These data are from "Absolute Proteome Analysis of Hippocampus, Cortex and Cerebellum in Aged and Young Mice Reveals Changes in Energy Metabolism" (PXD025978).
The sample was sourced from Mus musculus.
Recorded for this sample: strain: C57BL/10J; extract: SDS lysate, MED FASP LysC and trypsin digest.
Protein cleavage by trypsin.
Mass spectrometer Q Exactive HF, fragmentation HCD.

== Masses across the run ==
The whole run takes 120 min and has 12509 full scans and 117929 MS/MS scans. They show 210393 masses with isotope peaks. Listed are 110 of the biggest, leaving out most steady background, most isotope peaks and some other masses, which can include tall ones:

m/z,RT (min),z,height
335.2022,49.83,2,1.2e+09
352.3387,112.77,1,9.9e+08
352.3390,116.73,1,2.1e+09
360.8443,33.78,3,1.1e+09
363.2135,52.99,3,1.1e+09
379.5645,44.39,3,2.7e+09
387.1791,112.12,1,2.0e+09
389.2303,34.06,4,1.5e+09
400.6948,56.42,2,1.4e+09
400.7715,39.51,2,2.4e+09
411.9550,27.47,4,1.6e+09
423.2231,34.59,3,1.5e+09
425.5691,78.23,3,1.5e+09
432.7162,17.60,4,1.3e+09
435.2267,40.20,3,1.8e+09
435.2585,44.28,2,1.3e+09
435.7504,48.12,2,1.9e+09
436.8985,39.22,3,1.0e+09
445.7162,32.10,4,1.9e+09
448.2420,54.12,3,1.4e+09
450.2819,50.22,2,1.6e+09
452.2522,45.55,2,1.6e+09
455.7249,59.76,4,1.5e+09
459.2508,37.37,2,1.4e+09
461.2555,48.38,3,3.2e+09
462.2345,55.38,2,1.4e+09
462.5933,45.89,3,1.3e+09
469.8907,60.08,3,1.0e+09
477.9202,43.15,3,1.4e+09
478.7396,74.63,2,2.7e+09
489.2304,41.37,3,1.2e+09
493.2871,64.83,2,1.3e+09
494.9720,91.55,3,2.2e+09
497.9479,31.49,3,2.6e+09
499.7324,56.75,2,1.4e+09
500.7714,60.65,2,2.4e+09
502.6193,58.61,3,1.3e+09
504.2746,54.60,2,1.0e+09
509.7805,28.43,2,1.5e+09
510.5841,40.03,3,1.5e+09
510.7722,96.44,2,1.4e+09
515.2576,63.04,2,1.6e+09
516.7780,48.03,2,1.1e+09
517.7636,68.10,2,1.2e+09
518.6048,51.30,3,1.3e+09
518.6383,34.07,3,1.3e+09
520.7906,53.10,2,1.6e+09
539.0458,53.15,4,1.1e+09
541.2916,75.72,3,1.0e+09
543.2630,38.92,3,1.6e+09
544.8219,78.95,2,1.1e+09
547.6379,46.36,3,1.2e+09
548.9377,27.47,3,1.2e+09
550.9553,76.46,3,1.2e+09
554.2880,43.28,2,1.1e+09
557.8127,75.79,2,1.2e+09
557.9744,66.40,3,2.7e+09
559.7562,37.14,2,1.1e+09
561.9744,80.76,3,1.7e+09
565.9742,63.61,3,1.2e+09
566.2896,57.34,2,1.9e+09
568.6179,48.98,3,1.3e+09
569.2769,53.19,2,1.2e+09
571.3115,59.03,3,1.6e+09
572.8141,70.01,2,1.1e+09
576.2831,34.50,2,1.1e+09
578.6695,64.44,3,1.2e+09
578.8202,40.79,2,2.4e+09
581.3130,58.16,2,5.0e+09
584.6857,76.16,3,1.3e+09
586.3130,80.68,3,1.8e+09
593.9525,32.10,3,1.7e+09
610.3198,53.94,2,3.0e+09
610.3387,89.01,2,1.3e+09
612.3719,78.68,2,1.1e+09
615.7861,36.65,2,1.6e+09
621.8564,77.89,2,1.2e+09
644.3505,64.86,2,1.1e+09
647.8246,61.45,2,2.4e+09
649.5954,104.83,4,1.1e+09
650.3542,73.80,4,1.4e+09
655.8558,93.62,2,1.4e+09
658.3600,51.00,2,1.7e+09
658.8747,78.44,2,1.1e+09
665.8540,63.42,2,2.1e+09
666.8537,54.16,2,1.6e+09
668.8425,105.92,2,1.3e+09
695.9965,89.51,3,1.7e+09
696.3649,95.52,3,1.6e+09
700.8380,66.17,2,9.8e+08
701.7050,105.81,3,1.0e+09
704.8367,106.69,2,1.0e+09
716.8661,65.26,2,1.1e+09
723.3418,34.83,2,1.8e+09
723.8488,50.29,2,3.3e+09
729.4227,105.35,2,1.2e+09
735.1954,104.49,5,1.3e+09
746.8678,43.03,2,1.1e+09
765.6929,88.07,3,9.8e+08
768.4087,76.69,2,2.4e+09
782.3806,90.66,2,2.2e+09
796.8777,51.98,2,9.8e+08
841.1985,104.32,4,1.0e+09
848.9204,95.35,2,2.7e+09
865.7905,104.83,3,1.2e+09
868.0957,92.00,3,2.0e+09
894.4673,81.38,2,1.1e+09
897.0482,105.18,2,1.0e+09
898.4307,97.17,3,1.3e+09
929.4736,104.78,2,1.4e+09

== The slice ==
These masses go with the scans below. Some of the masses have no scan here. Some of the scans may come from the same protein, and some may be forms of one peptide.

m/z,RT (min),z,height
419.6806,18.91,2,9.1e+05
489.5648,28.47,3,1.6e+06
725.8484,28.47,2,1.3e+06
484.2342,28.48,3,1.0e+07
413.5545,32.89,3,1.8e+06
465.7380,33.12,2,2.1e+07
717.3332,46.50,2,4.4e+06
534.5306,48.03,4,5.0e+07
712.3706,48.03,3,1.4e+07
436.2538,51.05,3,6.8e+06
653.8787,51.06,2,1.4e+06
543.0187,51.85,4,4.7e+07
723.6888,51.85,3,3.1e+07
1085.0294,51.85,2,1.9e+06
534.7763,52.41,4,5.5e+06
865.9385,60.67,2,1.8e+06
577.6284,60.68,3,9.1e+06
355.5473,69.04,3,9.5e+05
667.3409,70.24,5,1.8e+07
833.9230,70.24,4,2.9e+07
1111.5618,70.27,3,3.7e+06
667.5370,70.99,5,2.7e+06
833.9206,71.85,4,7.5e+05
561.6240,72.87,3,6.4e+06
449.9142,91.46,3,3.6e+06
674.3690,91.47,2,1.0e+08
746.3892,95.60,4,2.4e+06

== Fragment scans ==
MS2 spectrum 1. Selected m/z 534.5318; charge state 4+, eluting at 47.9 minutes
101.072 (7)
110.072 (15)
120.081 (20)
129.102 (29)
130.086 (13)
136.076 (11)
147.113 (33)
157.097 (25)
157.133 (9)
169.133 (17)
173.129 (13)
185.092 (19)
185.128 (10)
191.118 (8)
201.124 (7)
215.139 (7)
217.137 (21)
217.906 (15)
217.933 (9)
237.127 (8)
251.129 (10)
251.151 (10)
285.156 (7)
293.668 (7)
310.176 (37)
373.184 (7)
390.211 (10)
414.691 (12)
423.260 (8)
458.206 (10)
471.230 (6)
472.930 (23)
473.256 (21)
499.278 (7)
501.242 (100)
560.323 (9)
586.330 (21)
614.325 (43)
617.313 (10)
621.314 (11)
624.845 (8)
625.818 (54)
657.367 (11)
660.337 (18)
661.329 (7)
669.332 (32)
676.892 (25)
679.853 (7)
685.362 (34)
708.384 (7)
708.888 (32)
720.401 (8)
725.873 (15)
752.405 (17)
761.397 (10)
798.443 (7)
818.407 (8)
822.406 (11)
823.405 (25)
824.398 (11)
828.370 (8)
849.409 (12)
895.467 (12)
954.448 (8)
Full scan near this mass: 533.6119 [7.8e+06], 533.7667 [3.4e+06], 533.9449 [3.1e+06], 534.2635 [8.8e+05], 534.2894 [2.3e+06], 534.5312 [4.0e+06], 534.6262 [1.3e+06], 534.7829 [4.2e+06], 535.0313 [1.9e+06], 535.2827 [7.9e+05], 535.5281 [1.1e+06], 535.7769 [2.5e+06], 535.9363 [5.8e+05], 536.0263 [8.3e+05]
Assignment: DRTQIALSPNNHEVHIYK
Match probability: 99%
Matched peaks:
101.072 → Q immonium
110.072 → H immonium
129.102 → y1-H2O+
130.086 → y1-NH3+
136.076 → Y immonium
147.113 → y1+
157.097 → internal SP-CO
157.133 → internal IA-CO
173.129 → internal LS-CO
185.092 → internal SP
185.128 → internal IA
201.124 → internal LS
251.151 → internal HI
310.176 → y2+
373.184 → b3+
423.260 → y3+
501.242 → b4+
560.323 → y4+
586.330 → a5+
614.325 → b5+
625.818 → y10++
657.367 → a6+
669.332 → y11++
685.362 → b6+
725.873 → y12++
761.397 → y13++
798.443 → b7+

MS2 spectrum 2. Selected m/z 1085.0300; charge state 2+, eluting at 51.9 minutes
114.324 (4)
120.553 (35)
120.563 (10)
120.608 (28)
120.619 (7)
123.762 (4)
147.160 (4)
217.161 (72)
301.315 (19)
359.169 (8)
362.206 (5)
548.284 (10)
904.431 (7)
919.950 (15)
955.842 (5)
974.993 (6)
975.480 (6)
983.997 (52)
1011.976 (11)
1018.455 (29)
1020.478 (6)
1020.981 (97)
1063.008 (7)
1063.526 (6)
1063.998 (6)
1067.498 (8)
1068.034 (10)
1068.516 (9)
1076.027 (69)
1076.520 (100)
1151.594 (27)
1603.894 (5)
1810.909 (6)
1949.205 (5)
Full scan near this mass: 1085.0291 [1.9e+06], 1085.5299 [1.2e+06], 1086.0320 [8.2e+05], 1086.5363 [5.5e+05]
Assignment: SDRIVTCGADRNAYVWSQK
Match probability: 90%
Matched peaks:
359.169 → b3+
362.206 → y3+
548.284 → y4+
904.431 → b16++
974.993 → y17-H2O++
975.480 → y17-NH3++
983.997 → y17++
1011.976 → b18++
1018.455 → b10+
1076.027 → prec-H2O++
1076.520 → prec-NH3++
1151.594 → y9+
1810.909 → y16+

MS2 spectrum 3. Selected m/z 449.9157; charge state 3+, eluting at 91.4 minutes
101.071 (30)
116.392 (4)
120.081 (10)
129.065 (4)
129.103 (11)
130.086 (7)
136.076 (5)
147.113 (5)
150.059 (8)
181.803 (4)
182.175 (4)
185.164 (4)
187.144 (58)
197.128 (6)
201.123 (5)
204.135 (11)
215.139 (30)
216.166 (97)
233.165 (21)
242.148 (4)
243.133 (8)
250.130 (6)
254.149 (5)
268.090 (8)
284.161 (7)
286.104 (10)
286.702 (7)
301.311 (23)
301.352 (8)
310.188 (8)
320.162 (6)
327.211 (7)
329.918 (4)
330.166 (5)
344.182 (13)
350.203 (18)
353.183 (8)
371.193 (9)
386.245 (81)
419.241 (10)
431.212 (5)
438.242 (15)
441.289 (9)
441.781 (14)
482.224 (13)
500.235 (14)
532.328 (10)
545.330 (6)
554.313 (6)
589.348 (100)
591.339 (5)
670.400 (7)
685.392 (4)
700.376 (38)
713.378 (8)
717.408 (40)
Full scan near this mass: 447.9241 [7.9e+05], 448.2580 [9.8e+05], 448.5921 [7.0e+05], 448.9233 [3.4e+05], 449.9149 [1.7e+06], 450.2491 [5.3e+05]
Assignment: TLESSIQGLRIM
Match probability: 99%
Matched peaks:
101.071 → Q immonium
150.059 → y1+
187.144 → a2+
197.128 → b2-H2O+
215.139 → b2+
330.166 → internal LES
344.182 → b3+
419.241 → y3+
431.212 → b4+
500.235 → b5-H2O+
532.328 → y4+
589.348 → y5+
700.376 → y6-NH3+
717.408 → y6+

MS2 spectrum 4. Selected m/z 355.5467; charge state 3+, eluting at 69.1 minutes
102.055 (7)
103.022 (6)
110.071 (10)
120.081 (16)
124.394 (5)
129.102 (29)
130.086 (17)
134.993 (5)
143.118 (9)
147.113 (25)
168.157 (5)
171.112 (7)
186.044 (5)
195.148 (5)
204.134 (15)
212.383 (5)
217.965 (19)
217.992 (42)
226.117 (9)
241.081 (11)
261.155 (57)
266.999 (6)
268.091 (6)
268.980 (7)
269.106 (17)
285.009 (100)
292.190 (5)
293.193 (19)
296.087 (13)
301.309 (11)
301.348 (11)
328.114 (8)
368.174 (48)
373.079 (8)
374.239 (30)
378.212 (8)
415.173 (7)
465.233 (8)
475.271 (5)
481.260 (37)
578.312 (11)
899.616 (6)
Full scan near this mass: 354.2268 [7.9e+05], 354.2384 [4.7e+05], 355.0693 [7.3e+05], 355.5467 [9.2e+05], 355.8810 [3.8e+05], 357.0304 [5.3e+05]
Assignment: MHVLPLIGGK
Match probability: 99%
Matched peaks:
110.071 → H immonium
129.102 → y1-H2O+
130.086 → y1-NH3+
147.113 → y1+
204.134 → y2+
261.155 → y3+
269.106 → b2+
368.174 → b3+
374.239 → y4+
481.260 → b4+
578.312 → b5+

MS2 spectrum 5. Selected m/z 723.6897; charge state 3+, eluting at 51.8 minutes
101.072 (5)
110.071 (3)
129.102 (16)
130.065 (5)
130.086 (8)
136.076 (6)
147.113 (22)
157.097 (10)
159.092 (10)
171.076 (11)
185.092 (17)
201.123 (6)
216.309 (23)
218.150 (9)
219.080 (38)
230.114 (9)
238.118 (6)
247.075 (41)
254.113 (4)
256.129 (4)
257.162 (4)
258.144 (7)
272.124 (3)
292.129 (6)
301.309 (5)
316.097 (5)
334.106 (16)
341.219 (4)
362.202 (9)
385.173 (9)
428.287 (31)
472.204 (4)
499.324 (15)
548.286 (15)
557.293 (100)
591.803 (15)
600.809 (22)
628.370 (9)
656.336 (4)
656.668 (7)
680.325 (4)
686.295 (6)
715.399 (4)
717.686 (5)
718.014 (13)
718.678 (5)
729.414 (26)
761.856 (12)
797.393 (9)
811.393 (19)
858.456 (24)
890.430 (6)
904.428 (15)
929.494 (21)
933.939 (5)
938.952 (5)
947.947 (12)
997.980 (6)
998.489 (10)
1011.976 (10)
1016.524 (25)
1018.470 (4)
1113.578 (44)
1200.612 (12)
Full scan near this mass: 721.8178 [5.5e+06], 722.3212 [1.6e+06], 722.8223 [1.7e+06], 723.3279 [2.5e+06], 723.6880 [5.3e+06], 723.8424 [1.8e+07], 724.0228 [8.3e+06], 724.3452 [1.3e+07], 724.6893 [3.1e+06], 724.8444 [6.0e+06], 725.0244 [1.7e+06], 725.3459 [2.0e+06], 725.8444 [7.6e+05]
Same neutral mass as scan 2, in a different charge state and at about the same time. The peaks in common include that scan's b10+, b16++, b18++, y3+ and y4+.
Assignment: SDRIVTCGADRNAYVWSQK
Match probability: 90%
Matched peaks:
101.072 → Q immonium
129.102 → y1-H2O+
130.086 → y1-NH3+
136.076 → Y immonium
147.113 → y1+
159.092 → W immonium
257.162 → y2-H2O+
258.144 → y2-NH3+
362.202 → y3+
548.286 → y4+
656.336 → y17+++
656.668 → y17+++ M+1
680.325 → b13++
717.686 → prec-H2O+++
718.014 → prec-NH3+++
761.856 → b14++
811.393 → b15++
904.428 → b16++
947.947 → b17++
1011.976 → b18++
1018.470 → b10+

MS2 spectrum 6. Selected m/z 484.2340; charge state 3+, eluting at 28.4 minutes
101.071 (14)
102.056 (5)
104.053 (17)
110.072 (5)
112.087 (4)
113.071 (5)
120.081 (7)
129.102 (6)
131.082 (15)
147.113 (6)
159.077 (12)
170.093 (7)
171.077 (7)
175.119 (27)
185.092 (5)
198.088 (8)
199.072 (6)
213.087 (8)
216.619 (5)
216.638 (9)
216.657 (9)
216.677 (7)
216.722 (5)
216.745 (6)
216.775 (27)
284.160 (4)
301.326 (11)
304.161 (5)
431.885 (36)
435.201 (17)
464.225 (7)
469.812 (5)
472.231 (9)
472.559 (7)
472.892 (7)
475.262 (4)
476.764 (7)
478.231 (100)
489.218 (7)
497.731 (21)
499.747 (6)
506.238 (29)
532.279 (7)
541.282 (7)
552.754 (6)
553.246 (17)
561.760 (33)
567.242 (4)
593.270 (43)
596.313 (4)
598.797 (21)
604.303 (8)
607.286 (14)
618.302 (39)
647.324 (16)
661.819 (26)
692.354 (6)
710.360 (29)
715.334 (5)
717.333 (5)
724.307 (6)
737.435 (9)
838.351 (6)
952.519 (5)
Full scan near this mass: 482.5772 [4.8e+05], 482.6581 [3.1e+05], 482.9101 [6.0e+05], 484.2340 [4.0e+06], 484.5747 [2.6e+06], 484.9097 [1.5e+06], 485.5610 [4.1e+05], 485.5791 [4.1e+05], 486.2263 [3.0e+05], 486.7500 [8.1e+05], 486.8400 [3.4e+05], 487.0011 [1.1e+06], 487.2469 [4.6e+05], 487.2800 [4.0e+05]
Assignment: QSIQRNMSAMER
Match probability: 99%
Matched peaks:
101.071 → a1+
102.056 → E immonium
104.053 → M immonium
112.087 → R-NH3 immonium
131.082 → internal SA-CO
159.077 → internal SA
175.119 → y1+
198.088 → b2-H2O+
199.072 → b2-NH3+
304.161 → y2+
435.201 → y3+
464.225 → b8-H2O++
478.231 → prec-H2O+++
497.731 → y8++
499.747 → b9-H2O++
506.238 → y4+
552.754 → y9-H2O++
553.246 → y9-NH3++
561.760 → y9++
593.270 → y5+
596.313 → b5-NH3+
618.302 → y10++
661.819 → y11++
710.360 → b6-NH3+
724.307 → y6+
838.351 → y7+

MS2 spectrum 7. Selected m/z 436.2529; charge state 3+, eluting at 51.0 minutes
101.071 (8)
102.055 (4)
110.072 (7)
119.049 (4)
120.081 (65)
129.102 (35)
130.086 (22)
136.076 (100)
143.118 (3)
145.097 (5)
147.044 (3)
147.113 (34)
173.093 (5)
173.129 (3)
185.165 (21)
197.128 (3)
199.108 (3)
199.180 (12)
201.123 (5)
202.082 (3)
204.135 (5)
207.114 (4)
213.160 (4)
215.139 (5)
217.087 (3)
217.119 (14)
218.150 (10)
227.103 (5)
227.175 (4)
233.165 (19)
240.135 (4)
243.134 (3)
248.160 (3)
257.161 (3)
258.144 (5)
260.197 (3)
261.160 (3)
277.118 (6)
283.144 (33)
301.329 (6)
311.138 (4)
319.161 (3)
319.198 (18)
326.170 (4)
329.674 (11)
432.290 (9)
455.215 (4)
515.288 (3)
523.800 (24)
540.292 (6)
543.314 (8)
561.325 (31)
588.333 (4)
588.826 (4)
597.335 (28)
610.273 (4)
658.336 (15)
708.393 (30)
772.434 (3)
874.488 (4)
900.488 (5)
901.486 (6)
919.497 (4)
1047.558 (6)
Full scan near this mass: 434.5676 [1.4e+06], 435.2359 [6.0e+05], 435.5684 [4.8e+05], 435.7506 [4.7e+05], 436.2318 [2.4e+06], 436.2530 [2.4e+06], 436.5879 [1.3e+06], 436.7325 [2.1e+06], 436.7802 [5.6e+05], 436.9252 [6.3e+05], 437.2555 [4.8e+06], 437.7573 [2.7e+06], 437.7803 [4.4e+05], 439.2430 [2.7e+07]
Assignment: IFSNIRISTQK
Match probability: 90%
Matched peaks:
101.071 → Q immonium
120.081 → F immonium
129.102 → y1-H2O+
130.086 → y1-NH3+
147.113 → y1+
233.165 → a2+
257.161 → y2-H2O+
258.144 → y2-NH3+
261.160 → b2+
515.288 → y9-NH3++
523.800 → y9++
588.333 → y10-H2O++
588.826 → y10-NH3++
597.335 → y10++

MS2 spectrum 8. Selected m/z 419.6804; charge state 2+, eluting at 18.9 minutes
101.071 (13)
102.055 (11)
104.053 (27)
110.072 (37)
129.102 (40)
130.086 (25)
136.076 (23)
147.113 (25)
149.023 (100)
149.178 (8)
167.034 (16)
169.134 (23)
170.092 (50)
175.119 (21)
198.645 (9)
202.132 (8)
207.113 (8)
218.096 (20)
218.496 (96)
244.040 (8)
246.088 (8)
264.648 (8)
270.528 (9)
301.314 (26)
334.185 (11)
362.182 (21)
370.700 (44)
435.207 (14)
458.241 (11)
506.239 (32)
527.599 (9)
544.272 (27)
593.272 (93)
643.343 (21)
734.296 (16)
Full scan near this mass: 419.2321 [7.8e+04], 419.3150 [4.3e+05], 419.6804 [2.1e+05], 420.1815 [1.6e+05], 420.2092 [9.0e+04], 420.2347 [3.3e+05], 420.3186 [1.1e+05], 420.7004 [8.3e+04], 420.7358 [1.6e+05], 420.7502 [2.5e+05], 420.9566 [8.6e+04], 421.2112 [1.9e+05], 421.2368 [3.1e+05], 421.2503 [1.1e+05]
Relative to scan 6, the neutral mass is about 612.33 Da lighter. The peaks in common include that scan's y1+, y3+, y4+ and y5+.
Assignment: NMSAMER
Match probability: 95%
Matched peaks:
102.055 → E immonium
104.053 → M immonium
175.119 → y1+
218.096 → a2+
246.088 → b2+
435.207 → y3+
506.239 → y4+
593.272 → y5+

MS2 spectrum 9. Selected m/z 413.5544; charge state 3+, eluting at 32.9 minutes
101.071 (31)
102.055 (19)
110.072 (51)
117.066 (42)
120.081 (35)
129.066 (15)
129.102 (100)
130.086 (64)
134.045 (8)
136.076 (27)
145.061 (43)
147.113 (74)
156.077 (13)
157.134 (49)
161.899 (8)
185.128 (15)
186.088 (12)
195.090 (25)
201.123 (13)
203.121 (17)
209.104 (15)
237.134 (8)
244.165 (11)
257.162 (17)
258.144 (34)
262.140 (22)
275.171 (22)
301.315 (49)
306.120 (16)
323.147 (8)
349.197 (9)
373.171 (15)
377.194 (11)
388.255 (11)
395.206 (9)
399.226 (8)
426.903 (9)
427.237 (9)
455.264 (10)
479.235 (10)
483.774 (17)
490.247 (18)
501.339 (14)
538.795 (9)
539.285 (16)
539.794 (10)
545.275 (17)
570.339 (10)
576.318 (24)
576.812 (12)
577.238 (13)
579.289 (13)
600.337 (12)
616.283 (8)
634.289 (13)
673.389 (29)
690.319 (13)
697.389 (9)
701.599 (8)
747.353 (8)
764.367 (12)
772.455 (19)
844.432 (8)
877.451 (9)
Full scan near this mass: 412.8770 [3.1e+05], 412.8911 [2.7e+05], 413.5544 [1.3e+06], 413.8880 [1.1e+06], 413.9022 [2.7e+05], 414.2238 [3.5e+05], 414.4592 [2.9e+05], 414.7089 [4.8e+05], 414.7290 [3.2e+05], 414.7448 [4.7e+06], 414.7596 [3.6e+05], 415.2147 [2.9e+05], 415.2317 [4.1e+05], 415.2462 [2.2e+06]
Assignment: SGQGHVGDILQK
Match probability: 99%
Matched peaks:
101.071 → Q immonium
110.072 → H immonium
117.066 → a2+
129.102 → y1-H2O+
130.086 → y1-NH3+
145.061 → b2+
147.113 → y1+
257.162 → y2-H2O+
258.144 → y2-NH3+
275.171 → y2+
323.147 → internal QGH
388.255 → y3+
399.226 → internal GDIL
455.264 → y8++
483.774 → y9++
501.339 → y4+
538.795 → y10-H2O++
539.285 → y10-NH3++
576.318 → y11++
673.389 → y6+
772.455 → y7+

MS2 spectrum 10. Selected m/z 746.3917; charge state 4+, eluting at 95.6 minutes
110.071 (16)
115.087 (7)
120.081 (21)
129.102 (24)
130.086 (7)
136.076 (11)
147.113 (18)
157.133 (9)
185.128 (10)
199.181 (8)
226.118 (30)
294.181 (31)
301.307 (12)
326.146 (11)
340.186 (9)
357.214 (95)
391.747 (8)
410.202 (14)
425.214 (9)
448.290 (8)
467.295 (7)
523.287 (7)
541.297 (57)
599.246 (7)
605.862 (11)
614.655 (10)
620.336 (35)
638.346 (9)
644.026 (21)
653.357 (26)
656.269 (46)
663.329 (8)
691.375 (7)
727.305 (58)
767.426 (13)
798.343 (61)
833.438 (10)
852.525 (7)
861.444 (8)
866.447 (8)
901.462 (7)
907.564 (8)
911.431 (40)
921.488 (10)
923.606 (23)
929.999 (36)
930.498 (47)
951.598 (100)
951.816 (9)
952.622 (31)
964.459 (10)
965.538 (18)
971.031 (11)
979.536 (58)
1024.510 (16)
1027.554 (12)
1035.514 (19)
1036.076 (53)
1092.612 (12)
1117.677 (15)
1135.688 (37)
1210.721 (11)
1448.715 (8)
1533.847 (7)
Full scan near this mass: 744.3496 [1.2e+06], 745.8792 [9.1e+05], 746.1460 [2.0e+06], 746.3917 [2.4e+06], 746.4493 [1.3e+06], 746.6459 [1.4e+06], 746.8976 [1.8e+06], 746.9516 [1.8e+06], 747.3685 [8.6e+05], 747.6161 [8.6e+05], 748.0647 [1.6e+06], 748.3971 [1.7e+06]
Assignment: KPIRSTVLSLDWHPNNVLLAAGSCDFK at M+1
Match probability: 90%
Matched peaks:
110.071 → H immonium
120.081 → F immonium
129.102 → y1-H2O+
130.086 → y1-NH3+
147.113 → y1+
157.133 → internal LA-CO
185.128 → internal LA
294.181 → y2+
326.146 → internal PNN
391.747 → b7++
425.214 → internal PNNV
448.290 → b8++
599.246 → y5+
605.862 → b11++
620.336 → b16+++
653.357 → b17+++
656.269 → y6+
727.305 → y7+
767.426 → b13++
798.343 → y8+
911.431 → y9+
921.488 → b16-NH3++
929.999 → b16++
930.498 → b16++ M+1
951.816 → y26+++
971.031 → b17-NH3++
979.536 → b17++
1024.510 → y10+
1027.554 → b18-NH3++
1036.076 → b18++
1092.612 → b19++
1210.721 → b11+
1448.715 → y14+
1533.847 → b13+

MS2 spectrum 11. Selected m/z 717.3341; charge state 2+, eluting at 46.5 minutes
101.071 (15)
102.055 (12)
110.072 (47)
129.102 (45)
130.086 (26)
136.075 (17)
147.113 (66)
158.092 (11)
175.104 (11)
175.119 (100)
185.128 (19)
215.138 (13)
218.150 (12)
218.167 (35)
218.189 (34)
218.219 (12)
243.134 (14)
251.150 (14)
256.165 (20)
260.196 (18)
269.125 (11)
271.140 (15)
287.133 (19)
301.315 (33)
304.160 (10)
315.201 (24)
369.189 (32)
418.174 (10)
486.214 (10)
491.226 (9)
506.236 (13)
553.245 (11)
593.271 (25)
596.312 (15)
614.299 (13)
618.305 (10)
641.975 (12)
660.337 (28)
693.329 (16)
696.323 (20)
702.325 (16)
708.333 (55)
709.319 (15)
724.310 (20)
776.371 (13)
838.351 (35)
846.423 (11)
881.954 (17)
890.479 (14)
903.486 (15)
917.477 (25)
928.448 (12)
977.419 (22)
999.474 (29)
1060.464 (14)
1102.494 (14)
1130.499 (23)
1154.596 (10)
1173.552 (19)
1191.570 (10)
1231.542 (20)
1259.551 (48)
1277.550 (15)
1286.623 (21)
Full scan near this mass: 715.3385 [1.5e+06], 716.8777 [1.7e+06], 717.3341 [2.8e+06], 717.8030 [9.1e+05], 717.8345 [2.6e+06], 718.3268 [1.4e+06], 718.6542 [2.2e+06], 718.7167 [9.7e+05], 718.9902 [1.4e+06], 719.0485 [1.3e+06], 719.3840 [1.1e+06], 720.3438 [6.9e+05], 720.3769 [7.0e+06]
Compared with scan 6, the neutral mass is about 17.03 Da lighter. Shared peaks include scan 6's y1+, y2+, y4+, y5+, y6+, y7+ and y10++.
Assignment: [Gln->pyro-Glu]-QSIQRNMSAMER
Match probability: 99%
Matched peaks:
101.071 → Q immonium
102.055 → E immonium
158.092 → y1-NH3+
175.119 → y1+
287.133 → y2-NH3+
304.160 → y2+
418.174 → y3-NH3+
491.226 → b9-H2O++
506.236 → y4+
553.245 → y9-NH3++
593.271 → y5+
596.312 → b5+
618.305 → y10++
693.329 → b6-NH3+
708.333 → prec-H2O++
724.310 → y6+
838.351 → y7+
928.448 → b8+
977.419 → y8-NH3+
999.474 → b9+
1130.499 → b10+
1259.551 → b11+

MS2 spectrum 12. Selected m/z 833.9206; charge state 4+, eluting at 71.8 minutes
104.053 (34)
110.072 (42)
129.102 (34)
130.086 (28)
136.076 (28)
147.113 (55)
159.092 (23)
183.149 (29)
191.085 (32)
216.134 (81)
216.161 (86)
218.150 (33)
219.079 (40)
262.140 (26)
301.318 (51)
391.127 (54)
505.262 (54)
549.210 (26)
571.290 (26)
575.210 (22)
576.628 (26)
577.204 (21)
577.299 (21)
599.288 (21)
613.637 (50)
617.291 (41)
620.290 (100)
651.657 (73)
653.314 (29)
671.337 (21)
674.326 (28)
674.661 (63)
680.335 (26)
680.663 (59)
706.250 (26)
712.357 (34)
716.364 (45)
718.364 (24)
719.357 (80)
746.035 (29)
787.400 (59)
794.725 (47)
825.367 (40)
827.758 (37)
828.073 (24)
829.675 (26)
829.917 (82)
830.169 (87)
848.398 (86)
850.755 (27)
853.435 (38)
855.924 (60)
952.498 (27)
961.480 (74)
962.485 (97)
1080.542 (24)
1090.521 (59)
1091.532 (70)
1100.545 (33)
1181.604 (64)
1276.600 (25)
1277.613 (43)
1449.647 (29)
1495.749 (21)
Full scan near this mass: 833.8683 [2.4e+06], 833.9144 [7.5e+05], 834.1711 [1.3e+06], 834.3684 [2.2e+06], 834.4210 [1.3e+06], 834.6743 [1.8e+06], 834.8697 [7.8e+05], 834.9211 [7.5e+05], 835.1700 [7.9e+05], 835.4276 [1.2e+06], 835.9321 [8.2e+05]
Assignment: RATTEDRNTALETLHQNSITQVSIYEVDK
Match probability: 90%
Matched peaks:
110.072 → H immonium
129.102 → y1-H2O+
130.086 → y1-NH3+
136.076 → Y immonium
147.113 → y1+
262.140 → y2+
653.314 → y5+
680.335 → b18+++
680.663 → b18+++ M+1
853.435 → y7+
952.498 → y8+
1181.604 → y10+

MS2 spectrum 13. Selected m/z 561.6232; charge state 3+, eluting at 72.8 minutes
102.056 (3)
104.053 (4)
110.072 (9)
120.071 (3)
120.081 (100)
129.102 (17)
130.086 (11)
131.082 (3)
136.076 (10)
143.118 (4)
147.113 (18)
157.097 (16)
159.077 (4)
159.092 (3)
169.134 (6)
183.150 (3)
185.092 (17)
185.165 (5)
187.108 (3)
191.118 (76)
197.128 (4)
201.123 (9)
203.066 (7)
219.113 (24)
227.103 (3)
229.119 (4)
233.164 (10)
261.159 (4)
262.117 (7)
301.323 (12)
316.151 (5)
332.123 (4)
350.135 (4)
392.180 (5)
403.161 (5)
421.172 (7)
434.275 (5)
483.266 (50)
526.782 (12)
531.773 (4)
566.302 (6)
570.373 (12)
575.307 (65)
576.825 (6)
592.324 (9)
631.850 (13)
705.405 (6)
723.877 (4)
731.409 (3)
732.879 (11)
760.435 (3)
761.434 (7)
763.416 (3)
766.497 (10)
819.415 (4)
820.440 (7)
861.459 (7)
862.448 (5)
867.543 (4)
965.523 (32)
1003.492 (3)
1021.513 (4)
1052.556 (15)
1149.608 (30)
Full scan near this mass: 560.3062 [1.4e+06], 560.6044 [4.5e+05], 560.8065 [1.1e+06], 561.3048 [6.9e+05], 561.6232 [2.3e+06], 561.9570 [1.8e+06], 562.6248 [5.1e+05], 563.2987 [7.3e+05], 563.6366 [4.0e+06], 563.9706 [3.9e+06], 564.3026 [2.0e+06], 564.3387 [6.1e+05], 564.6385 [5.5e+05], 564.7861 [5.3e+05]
Assignment: AFSDIPSPYLRGTMK
Match probability: 99%
Matched peaks:
104.053 → M immonium
120.081 → F immonium
129.102 → y1-H2O+
130.086 → y1-NH3+
131.082 → internal GT-CO
136.076 → Y immonium
147.113 → y1+
157.097 → internal PS-CO
159.077 → internal GT
185.092 → internal PS
191.118 → a2+
201.123 → internal DI-CO
203.066 → internal SD
219.113 → b2+
229.119 → internal DI
316.151 → internal SDI
332.123 → internal FSD-H2O
350.135 → internal FSD
403.161 → b4-H2O+
421.172 → b4+
483.266 → y8++
526.782 → y9++
566.302 → y10-H2O++
575.307 → y10++
592.324 → y5+
631.850 → y11++
705.405 → y6+
723.877 → y13-H2O++
732.879 → y13++
965.523 → y8+
1052.556 → y9+
1149.608 → y10+

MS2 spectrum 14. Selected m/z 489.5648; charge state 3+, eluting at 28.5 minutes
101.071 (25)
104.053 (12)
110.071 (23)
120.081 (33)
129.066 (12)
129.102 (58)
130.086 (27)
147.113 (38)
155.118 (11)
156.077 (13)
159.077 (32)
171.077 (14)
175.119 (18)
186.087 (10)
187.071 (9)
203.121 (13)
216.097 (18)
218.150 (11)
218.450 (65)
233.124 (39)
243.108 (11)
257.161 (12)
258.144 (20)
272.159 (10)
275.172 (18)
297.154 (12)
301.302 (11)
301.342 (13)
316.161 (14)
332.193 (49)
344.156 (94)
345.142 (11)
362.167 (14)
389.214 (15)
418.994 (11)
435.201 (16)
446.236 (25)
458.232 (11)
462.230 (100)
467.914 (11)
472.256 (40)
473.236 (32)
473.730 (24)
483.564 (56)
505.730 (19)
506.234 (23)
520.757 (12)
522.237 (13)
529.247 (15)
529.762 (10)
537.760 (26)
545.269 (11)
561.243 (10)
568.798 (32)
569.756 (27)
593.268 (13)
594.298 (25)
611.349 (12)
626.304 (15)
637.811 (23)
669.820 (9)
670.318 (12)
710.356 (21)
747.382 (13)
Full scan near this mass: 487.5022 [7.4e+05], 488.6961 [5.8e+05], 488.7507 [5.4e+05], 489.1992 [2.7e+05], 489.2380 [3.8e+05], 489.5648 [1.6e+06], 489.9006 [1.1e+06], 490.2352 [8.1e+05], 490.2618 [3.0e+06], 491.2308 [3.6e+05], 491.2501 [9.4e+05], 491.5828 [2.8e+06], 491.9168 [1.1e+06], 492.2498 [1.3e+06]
Compared with scan 6, this peptide measures about 15.99 Da heavier. Shared peaks include that scan's y1+, y3+, y4+ and y5+. Shifted by that mass, divided by the ion's charge: scan 6's y8++ to 505.730, y9++ to 569.756, y10++ to 626.304, y11++ to 669.820.
Assignment: QSIQRNM[Oxidation]SAMER
Match probability: 90%
Close rivals: QSIQRNMSAM[Oxidation]ER (prob. 10%)
Too few site-determining ions to place the modification firmly.
Matched peaks (first sequence):
101.071 → a1+
104.053 → M immonium
175.119 → y1+
216.097 → b2+
435.201 → y3+
473.730 → y8-CH4SO++
483.564 → prec-H2O+++
505.730 → y8++
506.234 → y4+
537.760 → y9-CH4SO++
561.243 → y9-NH3++
569.756 → y9++
593.268 → y5+
594.298 → y10-CH4SO++
626.304 → y10++
637.811 → y11-CH4SO++
669.820 → y11++
670.318 → y11++ M+1
710.356 → b6-NH3+

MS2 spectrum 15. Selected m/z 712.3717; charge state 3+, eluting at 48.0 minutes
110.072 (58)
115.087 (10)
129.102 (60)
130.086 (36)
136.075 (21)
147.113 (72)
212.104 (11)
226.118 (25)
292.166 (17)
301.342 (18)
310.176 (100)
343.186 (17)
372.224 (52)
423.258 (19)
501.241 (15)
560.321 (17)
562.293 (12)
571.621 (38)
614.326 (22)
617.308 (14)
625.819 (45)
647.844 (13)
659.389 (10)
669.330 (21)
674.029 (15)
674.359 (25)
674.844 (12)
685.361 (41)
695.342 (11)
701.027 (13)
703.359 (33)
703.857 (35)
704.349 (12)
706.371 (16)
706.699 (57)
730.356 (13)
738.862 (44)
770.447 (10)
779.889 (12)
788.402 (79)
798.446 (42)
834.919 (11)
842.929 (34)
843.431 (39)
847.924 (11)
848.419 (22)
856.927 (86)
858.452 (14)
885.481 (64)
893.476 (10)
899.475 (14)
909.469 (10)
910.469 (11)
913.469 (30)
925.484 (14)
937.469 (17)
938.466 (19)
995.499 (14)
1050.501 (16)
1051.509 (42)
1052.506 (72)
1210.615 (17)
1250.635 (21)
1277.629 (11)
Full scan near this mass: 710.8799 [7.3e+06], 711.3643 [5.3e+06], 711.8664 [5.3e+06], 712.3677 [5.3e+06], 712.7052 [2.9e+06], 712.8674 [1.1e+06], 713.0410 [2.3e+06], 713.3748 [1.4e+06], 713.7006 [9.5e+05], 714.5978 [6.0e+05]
Same neutral mass as scan 1, at another charge and at about the same time. The peaks in common include scan 1's b6+, b7+, y1+, y2+, y3+, y4+, y10++ and y11++.
Assignment: DRTQIALSPNNHEVHIYK
Match probability: 99%
Matched peaks:
110.072 → H immonium
129.102 → y1-H2O+
130.086 → y1-NH3+
136.075 → Y immonium
147.113 → y1+
212.104 → internal PN
292.166 → y2-H2O+
310.176 → y2+
343.186 → b6++
423.258 → y3+
501.241 → b4+
560.321 → y4+
614.326 → b5+
617.308 → y10-NH3++
625.819 → y10++
659.389 → y5+
669.330 → y11++
674.029 → y17+++
674.359 → y17+++ M+1
685.361 → b6+
706.371 → prec-H2O+++
706.699 → prec-NH3+++
730.356 → b13-NH3++
738.862 → b13++
770.447 → a7+
779.889 → b14-NH3++
788.402 → b14++
798.446 → b7+
847.924 → b15-H2O++
848.419 → b15-NH3++
856.927 → b15++
885.481 → b8+
913.469 → b16++
925.484 → y7+
1210.615 → b11+
1250.635 → y10+

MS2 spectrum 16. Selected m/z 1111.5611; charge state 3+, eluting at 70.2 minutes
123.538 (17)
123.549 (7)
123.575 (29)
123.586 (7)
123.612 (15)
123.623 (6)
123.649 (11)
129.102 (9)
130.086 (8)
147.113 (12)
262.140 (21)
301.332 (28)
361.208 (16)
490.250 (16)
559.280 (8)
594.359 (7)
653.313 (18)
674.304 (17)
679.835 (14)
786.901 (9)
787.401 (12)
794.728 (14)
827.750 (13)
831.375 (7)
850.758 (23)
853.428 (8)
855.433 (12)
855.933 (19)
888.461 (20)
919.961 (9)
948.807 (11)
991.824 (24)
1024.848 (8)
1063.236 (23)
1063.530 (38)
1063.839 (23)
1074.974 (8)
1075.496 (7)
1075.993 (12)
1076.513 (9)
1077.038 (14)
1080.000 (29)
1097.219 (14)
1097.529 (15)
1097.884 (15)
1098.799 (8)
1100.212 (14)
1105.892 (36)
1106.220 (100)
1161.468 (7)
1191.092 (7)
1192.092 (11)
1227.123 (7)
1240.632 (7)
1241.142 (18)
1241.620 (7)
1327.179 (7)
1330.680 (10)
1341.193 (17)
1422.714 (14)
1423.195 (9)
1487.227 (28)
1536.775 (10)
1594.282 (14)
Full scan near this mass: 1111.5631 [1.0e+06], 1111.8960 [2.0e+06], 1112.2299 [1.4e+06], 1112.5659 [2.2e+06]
The same neutral mass as scan 12, in a different charge state, but 2 min earlier. Recurring here: that scan's y1+, y2+, y5+ and y7+.
Assignment: RATTEDRNTALETLHQNSITQVSIYEVDK
Match probability: 90%
Matched peaks:
129.102 → y1-H2O+
130.086 → y1-NH3+
147.113 → y1+
262.140 → y2+
361.208 → y3+
490.250 → y4+
559.280 → b5+
653.313 → y5+
674.304 → b6+
679.835 → b12++
786.901 → b14++
787.401 → b14++ M+1
853.428 → y7+
855.433 → b15++
855.933 → b15++ M+1
1063.530 → y9-NH3+
1105.892 → prec-NH3+++
1106.220 → prec-NH3+++ M+1
1191.092 → b21++
1240.632 → b22++
1241.142 → b22++ M+1

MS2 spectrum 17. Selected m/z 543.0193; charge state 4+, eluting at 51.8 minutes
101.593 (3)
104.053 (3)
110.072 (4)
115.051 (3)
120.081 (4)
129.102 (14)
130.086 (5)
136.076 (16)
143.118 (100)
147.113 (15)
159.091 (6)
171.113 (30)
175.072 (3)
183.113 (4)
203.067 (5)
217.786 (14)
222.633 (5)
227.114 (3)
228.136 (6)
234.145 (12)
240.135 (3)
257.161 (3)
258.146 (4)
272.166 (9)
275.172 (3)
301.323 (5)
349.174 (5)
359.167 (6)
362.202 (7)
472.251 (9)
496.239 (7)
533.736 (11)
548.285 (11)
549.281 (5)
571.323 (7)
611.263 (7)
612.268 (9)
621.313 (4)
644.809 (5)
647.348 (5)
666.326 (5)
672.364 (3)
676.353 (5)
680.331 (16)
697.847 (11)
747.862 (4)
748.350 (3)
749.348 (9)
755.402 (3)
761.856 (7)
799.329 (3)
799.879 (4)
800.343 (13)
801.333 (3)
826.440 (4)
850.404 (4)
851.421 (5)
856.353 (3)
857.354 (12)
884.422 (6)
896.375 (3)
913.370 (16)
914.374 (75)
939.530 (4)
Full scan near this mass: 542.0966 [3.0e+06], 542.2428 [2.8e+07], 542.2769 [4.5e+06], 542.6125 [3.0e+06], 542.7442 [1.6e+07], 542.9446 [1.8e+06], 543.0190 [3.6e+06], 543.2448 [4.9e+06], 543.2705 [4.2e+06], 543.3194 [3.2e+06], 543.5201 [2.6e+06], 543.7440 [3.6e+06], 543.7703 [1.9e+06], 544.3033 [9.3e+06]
The same neutral mass as scan 5, in a different charge state and at about the same time. Shared peaks include that scan's b13++, b14++, y1+, y3+ and y4+.
Assignment: SDRIVTCGADRNAYVWSQK
Match probability: 99%
Matched peaks:
129.102 → y1-H2O+
130.086 → y1-NH3+
136.076 → Y immonium
147.113 → y1+
159.091 → W immonium
175.072 → a2+
203.067 → b2+
257.161 → y2-H2O+
258.146 → y2-NH3+
275.172 → y2+
359.167 → b3+
362.202 → y3+
472.251 → b4+
548.285 → y4+
571.323 → b5+
644.809 → b12++
647.348 → y5+
672.364 → b6+
680.331 → b13++
697.847 → y12++
749.348 → y13++
761.856 → b14++
799.879 → y14++

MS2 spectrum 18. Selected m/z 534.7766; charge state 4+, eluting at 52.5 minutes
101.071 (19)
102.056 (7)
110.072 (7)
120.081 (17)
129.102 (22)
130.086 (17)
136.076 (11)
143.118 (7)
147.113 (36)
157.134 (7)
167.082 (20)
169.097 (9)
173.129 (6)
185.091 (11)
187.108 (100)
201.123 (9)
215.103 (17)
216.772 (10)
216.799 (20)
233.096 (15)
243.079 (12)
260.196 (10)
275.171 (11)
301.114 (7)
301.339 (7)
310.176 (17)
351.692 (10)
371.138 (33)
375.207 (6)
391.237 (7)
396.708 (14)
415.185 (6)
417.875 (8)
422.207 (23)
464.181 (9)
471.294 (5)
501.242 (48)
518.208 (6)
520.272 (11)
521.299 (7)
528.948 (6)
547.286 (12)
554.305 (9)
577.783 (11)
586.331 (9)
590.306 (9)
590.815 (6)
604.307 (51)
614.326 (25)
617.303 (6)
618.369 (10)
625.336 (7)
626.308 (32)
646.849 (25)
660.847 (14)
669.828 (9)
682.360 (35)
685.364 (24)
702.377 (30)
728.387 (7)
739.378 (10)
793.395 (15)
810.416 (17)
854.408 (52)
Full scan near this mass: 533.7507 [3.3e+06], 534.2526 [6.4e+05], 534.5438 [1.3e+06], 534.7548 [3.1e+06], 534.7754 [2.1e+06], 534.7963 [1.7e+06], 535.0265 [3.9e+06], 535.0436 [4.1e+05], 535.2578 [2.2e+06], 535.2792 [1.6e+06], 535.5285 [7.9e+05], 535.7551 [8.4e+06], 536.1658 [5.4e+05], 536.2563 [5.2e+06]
Relative to scan 1, this peptide measures about 0.98 Da heavier. Shared peaks include that scan's b4+, b5+, b6+, y1+ and y2+. Shifted by that mass, divided by the ion's charge: scan 1's y10++ to 626.308, y11++ to 669.828.
Assignment: DRTQIALSPN[Deamidated]NHEVHIYK
Match probability: 80%
Close rivals: DRTQIALSPNN[Deamidated]HEVHIYK (prob. 15%)
Too few site-determining ions to place the modification firmly.
Matched peaks (first sequence):
101.071 → Q immonium
102.056 → E immonium
110.072 → H immonium
129.102 → y1-H2O+
130.086 → y1-NH3+
136.076 → Y immonium
147.113 → y1+
310.176 → y2+
417.875 → y10+++
501.242 → b4+
520.272 → y8++
577.783 → y9++
586.331 → a5+
614.326 → b5+
617.303 → y10-H2O++
626.308 → y10++
669.828 → y11++
685.364 → b6+

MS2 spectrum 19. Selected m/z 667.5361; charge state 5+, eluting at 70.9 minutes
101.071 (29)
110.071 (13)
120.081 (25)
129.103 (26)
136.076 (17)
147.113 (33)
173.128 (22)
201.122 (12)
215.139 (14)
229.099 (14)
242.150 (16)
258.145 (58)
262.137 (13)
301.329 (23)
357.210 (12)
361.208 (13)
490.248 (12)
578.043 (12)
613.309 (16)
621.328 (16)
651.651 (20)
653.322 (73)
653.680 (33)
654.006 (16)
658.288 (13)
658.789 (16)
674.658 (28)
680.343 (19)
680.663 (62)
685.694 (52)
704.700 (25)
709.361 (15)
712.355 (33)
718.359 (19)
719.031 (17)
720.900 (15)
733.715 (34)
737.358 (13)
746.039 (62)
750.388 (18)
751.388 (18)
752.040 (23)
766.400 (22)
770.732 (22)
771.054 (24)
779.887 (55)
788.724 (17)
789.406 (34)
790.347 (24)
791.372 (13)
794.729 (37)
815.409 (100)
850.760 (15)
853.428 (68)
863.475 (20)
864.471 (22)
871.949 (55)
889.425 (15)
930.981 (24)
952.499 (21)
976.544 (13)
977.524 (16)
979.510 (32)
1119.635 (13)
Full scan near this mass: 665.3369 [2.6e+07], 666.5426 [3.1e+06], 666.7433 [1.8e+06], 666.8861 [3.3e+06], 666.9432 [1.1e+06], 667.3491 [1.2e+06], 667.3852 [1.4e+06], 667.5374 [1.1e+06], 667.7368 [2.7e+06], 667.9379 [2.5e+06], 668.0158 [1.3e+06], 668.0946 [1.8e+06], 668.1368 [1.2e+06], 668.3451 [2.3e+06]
Relative to scan 16, the neutral mass is about 0.98 Da heavier. Recurring here: scan 16's y1+, y2+, y3+, y4+, y5+ and y7+.
Assignment: R[Deamidated]ATTEDRNTALETLHQNSITQVSIYEVDK
Match probability: 50%
Close rivals: RATTEDRN[Deamidated]TALETLHQNSITQVSIYEVDK (prob. 15%); RATTEDRNTALETLHQN[Deamidated]SITQVSIYEVDK (prob. 15%)
Too few site-determining ions to place the modification firmly.
Matched peaks (first sequence):
101.071 → Q immonium
110.071 → H immonium
129.103 → y1-H2O+
136.076 → Y immonium
147.113 → y1+
262.137 → y2+
361.208 → y3+
490.248 → y4+
651.651 → b17+++
653.322 → y5+
680.663 → b18+++
718.359 → b19+++
752.040 → b20+++
766.400 → y6+
794.729 → b21+++
853.428 → y7+
871.949 → y15-H2O++
952.499 → y8+
979.510 → y17-NH3++

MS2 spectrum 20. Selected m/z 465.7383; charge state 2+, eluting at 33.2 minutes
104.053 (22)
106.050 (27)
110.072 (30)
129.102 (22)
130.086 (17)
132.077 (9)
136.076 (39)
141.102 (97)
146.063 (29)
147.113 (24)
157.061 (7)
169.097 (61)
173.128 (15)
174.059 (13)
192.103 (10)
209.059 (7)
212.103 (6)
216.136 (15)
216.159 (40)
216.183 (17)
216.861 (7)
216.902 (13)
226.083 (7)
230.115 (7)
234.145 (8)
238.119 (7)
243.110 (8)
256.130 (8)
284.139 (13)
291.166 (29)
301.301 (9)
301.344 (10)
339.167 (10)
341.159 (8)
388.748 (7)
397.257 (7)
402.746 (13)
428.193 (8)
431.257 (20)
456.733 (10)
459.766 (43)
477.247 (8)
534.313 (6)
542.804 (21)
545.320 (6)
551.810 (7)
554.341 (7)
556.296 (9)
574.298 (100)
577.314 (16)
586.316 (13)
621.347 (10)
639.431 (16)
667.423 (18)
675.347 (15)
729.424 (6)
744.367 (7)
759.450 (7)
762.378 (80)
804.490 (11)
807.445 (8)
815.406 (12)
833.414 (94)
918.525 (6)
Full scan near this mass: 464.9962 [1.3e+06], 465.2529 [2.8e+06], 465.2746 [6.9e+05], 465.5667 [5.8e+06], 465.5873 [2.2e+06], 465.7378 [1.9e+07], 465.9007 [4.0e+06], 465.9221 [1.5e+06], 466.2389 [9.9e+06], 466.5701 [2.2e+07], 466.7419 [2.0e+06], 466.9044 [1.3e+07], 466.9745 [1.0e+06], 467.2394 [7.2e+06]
Assignment: PASTPWGSK
Match probability: 99%
Matched peaks:
129.102 → y1-H2O+
130.086 → y1-NH3+
141.102 → a2+
147.113 → y1+
169.097 → b2+
216.136 → y2-H2O+
234.145 → y2+
238.119 → b3-H2O+
256.130 → b3+
284.139 → internal PW
291.166 → y3+
339.167 → b4-H2O+
341.159 → internal PWG
428.193 → internal PWGS
456.733 → prec-H2O++
477.247 → y4+
574.298 → y5+
675.347 → y6+
744.367 → y7-H2O+
762.378 → y7+
815.406 → y8-H2O+
833.414 → y8+

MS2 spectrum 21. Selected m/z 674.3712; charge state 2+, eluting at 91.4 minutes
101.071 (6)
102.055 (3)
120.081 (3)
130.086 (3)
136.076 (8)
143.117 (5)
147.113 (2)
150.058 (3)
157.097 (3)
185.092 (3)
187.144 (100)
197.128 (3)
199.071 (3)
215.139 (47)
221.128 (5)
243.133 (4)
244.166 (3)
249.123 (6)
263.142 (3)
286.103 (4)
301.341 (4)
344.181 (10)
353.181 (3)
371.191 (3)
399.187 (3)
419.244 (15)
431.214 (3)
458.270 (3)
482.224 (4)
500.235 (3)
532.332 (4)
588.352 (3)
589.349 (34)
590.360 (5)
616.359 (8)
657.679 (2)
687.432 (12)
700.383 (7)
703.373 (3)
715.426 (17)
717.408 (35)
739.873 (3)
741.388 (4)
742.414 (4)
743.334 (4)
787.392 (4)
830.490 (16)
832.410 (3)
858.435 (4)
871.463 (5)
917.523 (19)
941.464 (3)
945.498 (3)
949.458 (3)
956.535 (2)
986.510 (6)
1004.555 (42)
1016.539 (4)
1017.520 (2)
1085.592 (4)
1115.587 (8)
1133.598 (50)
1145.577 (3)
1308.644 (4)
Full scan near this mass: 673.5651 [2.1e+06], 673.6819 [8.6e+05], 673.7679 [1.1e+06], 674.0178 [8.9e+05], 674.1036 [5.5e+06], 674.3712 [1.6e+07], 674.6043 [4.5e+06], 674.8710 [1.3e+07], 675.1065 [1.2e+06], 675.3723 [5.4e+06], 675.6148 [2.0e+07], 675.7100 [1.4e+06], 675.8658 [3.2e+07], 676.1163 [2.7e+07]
Same neutral mass as scan 3, at another charge and at about the same time. The peaks in common include that scan's b2+, b3+, b4+, y1+, y3+, y4+, y5+ and y6+.
Assignment: TLESSIQGLRIM
Match probability: 99%
Matched peaks:
101.071 → Q immonium
102.055 → E immonium
150.058 → y1+
187.144 → a2+
197.128 → b2-H2O+
215.139 → b2+
243.133 → internal LE
263.142 → y2+
344.181 → b3+
419.244 → y3+
431.214 → b4+
500.235 → b5-H2O+
532.332 → y4+
589.349 → y5+
700.383 → y6-NH3+
717.408 → y6+
830.490 → y7+
917.523 → y8+
1004.555 → y9+
1085.592 → b10+
1115.587 → y10-H2O+
1133.598 → y10+
Looks chimeric with: GLFRAAVPSGASTGIYEALELRDGDK [z=4] - y1+ 147.113, b6+ 616.359, y6+ 703.373, b7+ 715.426, y7+ 832.410, y8+ 945.498, b10+ 956.535, y9+ 1016.539, y10+ 1145.577, y11+ 1308.644

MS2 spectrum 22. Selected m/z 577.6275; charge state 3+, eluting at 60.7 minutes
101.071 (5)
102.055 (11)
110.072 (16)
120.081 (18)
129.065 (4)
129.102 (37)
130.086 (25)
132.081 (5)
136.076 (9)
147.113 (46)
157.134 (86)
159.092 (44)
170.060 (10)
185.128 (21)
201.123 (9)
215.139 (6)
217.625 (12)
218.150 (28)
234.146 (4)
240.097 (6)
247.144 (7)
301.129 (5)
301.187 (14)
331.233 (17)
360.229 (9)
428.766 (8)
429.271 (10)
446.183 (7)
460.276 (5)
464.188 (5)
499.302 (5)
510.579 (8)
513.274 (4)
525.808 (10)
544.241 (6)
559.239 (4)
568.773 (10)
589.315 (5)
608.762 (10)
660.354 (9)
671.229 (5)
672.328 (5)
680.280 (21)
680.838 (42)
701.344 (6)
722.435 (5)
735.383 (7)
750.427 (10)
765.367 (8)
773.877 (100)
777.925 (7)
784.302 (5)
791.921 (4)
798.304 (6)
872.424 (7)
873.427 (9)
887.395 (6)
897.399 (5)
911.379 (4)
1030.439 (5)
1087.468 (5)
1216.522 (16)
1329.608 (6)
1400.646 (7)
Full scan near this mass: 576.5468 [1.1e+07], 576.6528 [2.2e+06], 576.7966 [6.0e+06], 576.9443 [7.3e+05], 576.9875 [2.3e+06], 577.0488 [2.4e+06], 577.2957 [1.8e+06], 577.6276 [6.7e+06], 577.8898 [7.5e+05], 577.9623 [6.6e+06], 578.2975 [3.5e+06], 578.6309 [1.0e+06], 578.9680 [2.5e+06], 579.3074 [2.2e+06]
Assignment: ALWGRTQEEAEELAK
Match probability: 99%
Matched peaks:
101.071 → Q immonium
102.055 → E immonium
129.102 → y1-H2O+
130.086 → y1-NH3+
147.113 → y1+
157.134 → a2+
159.092 → W immonium
185.128 → b2+
201.123 → y2-NH3+
218.150 → y2+
331.233 → y3+
460.276 → y4+
589.315 → y5+
660.354 → y6+
672.328 → y12-NH3++
680.838 → y12++
765.367 → y13-NH3++
773.877 → y13++
1400.646 → b12+

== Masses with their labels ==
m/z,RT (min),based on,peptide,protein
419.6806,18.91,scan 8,NMSAMER,Arpc1a
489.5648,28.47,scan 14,QSIQRNM[Oxidation]SAMER (site uncertain),Arpc1a
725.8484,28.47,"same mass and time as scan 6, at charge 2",QSIQRNMSAMER,Arpc1a
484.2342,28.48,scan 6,QSIQRNMSAMER,Arpc1a
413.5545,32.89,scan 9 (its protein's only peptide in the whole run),SGQGHVGDILQK,Rnf112 (rests on one peptide)
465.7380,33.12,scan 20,PASTPWGSK,Arpc1a
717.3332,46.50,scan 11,[Gln->pyro-Glu]-QSIQRNMSAMER,Arpc1a
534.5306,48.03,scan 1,DRTQIALSPNNHEVHIYK,Arpc1a
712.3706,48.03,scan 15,DRTQIALSPNNHEVHIYK,Arpc1a
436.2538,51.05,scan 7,IFSNIRISTQK,Cav1
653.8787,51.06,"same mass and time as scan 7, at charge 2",IFSNIRISTQK,Cav1
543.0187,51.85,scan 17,SDRIVTCGADRNAYVWSQK,Arpc1a
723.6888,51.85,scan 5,SDRIVTCGADRNAYVWSQK,Arpc1a
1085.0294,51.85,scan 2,SDRIVTCGADRNAYVWSQK,Arpc1a
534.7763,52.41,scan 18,DRTQIALSPN[Deamidated]NHEVHIYK (site uncertain),Arpc1a
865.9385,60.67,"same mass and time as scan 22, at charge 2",ALWGRTQEEAEELAK,Gfod1
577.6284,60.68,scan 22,ALWGRTQEEAEELAK,Gfod1
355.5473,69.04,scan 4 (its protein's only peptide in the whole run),MHVLPLIGGK,Phlpp1 (rests on one peptide)
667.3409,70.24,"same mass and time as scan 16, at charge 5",RATTEDRNTALETLHQNSITQVSIYEVDK,Arpc1a
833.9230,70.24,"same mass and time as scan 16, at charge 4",RATTEDRNTALETLHQNSITQVSIYEVDK,Arpc1a
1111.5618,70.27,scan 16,RATTEDRNTALETLHQNSITQVSIYEVDK,Arpc1a
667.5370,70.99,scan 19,R[Deamidated]ATTEDRNTALETLHQNSITQVSIYEVDK (site uncertain),Arpc1a
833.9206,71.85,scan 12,RATTEDRNTALETLHQNSITQVSIYEVDK,Arpc1a
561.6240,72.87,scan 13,AFSDIPSPYLRGTMK,Gfod1
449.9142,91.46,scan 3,TLESSIQGLRIM,Arpc1a
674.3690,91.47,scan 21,TLESSIQGLRIM,Arpc1a
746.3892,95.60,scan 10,KPIRSTVLSLDWHPNNVLLAAGSCDFK at M+1,Arpc1a (or a close relative)

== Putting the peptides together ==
- Scans 1, 2, 3, 5, 6, 8, 10, 11, 12, 14, 15, 16, 17, 18, 19, 20 and 21: 8 peptides of Actin-related protein 2/3 complex subunit 1A (Arpc1a, Q9R0Q6). These scans cover residues 19-36, 64-82, 139-165, 180-188, 291-302, 309-337 and 359-370 of its 370 residues. 1 of the peptides could also come from a close relative.
- Scans 13 and 22: 2 peptides of Glucose-fructose oxidoreductase domain-containing protein 1 (Gfod1, Q3UHD2). These scans cover residues 30-44 and 294-308 of its 390 residues.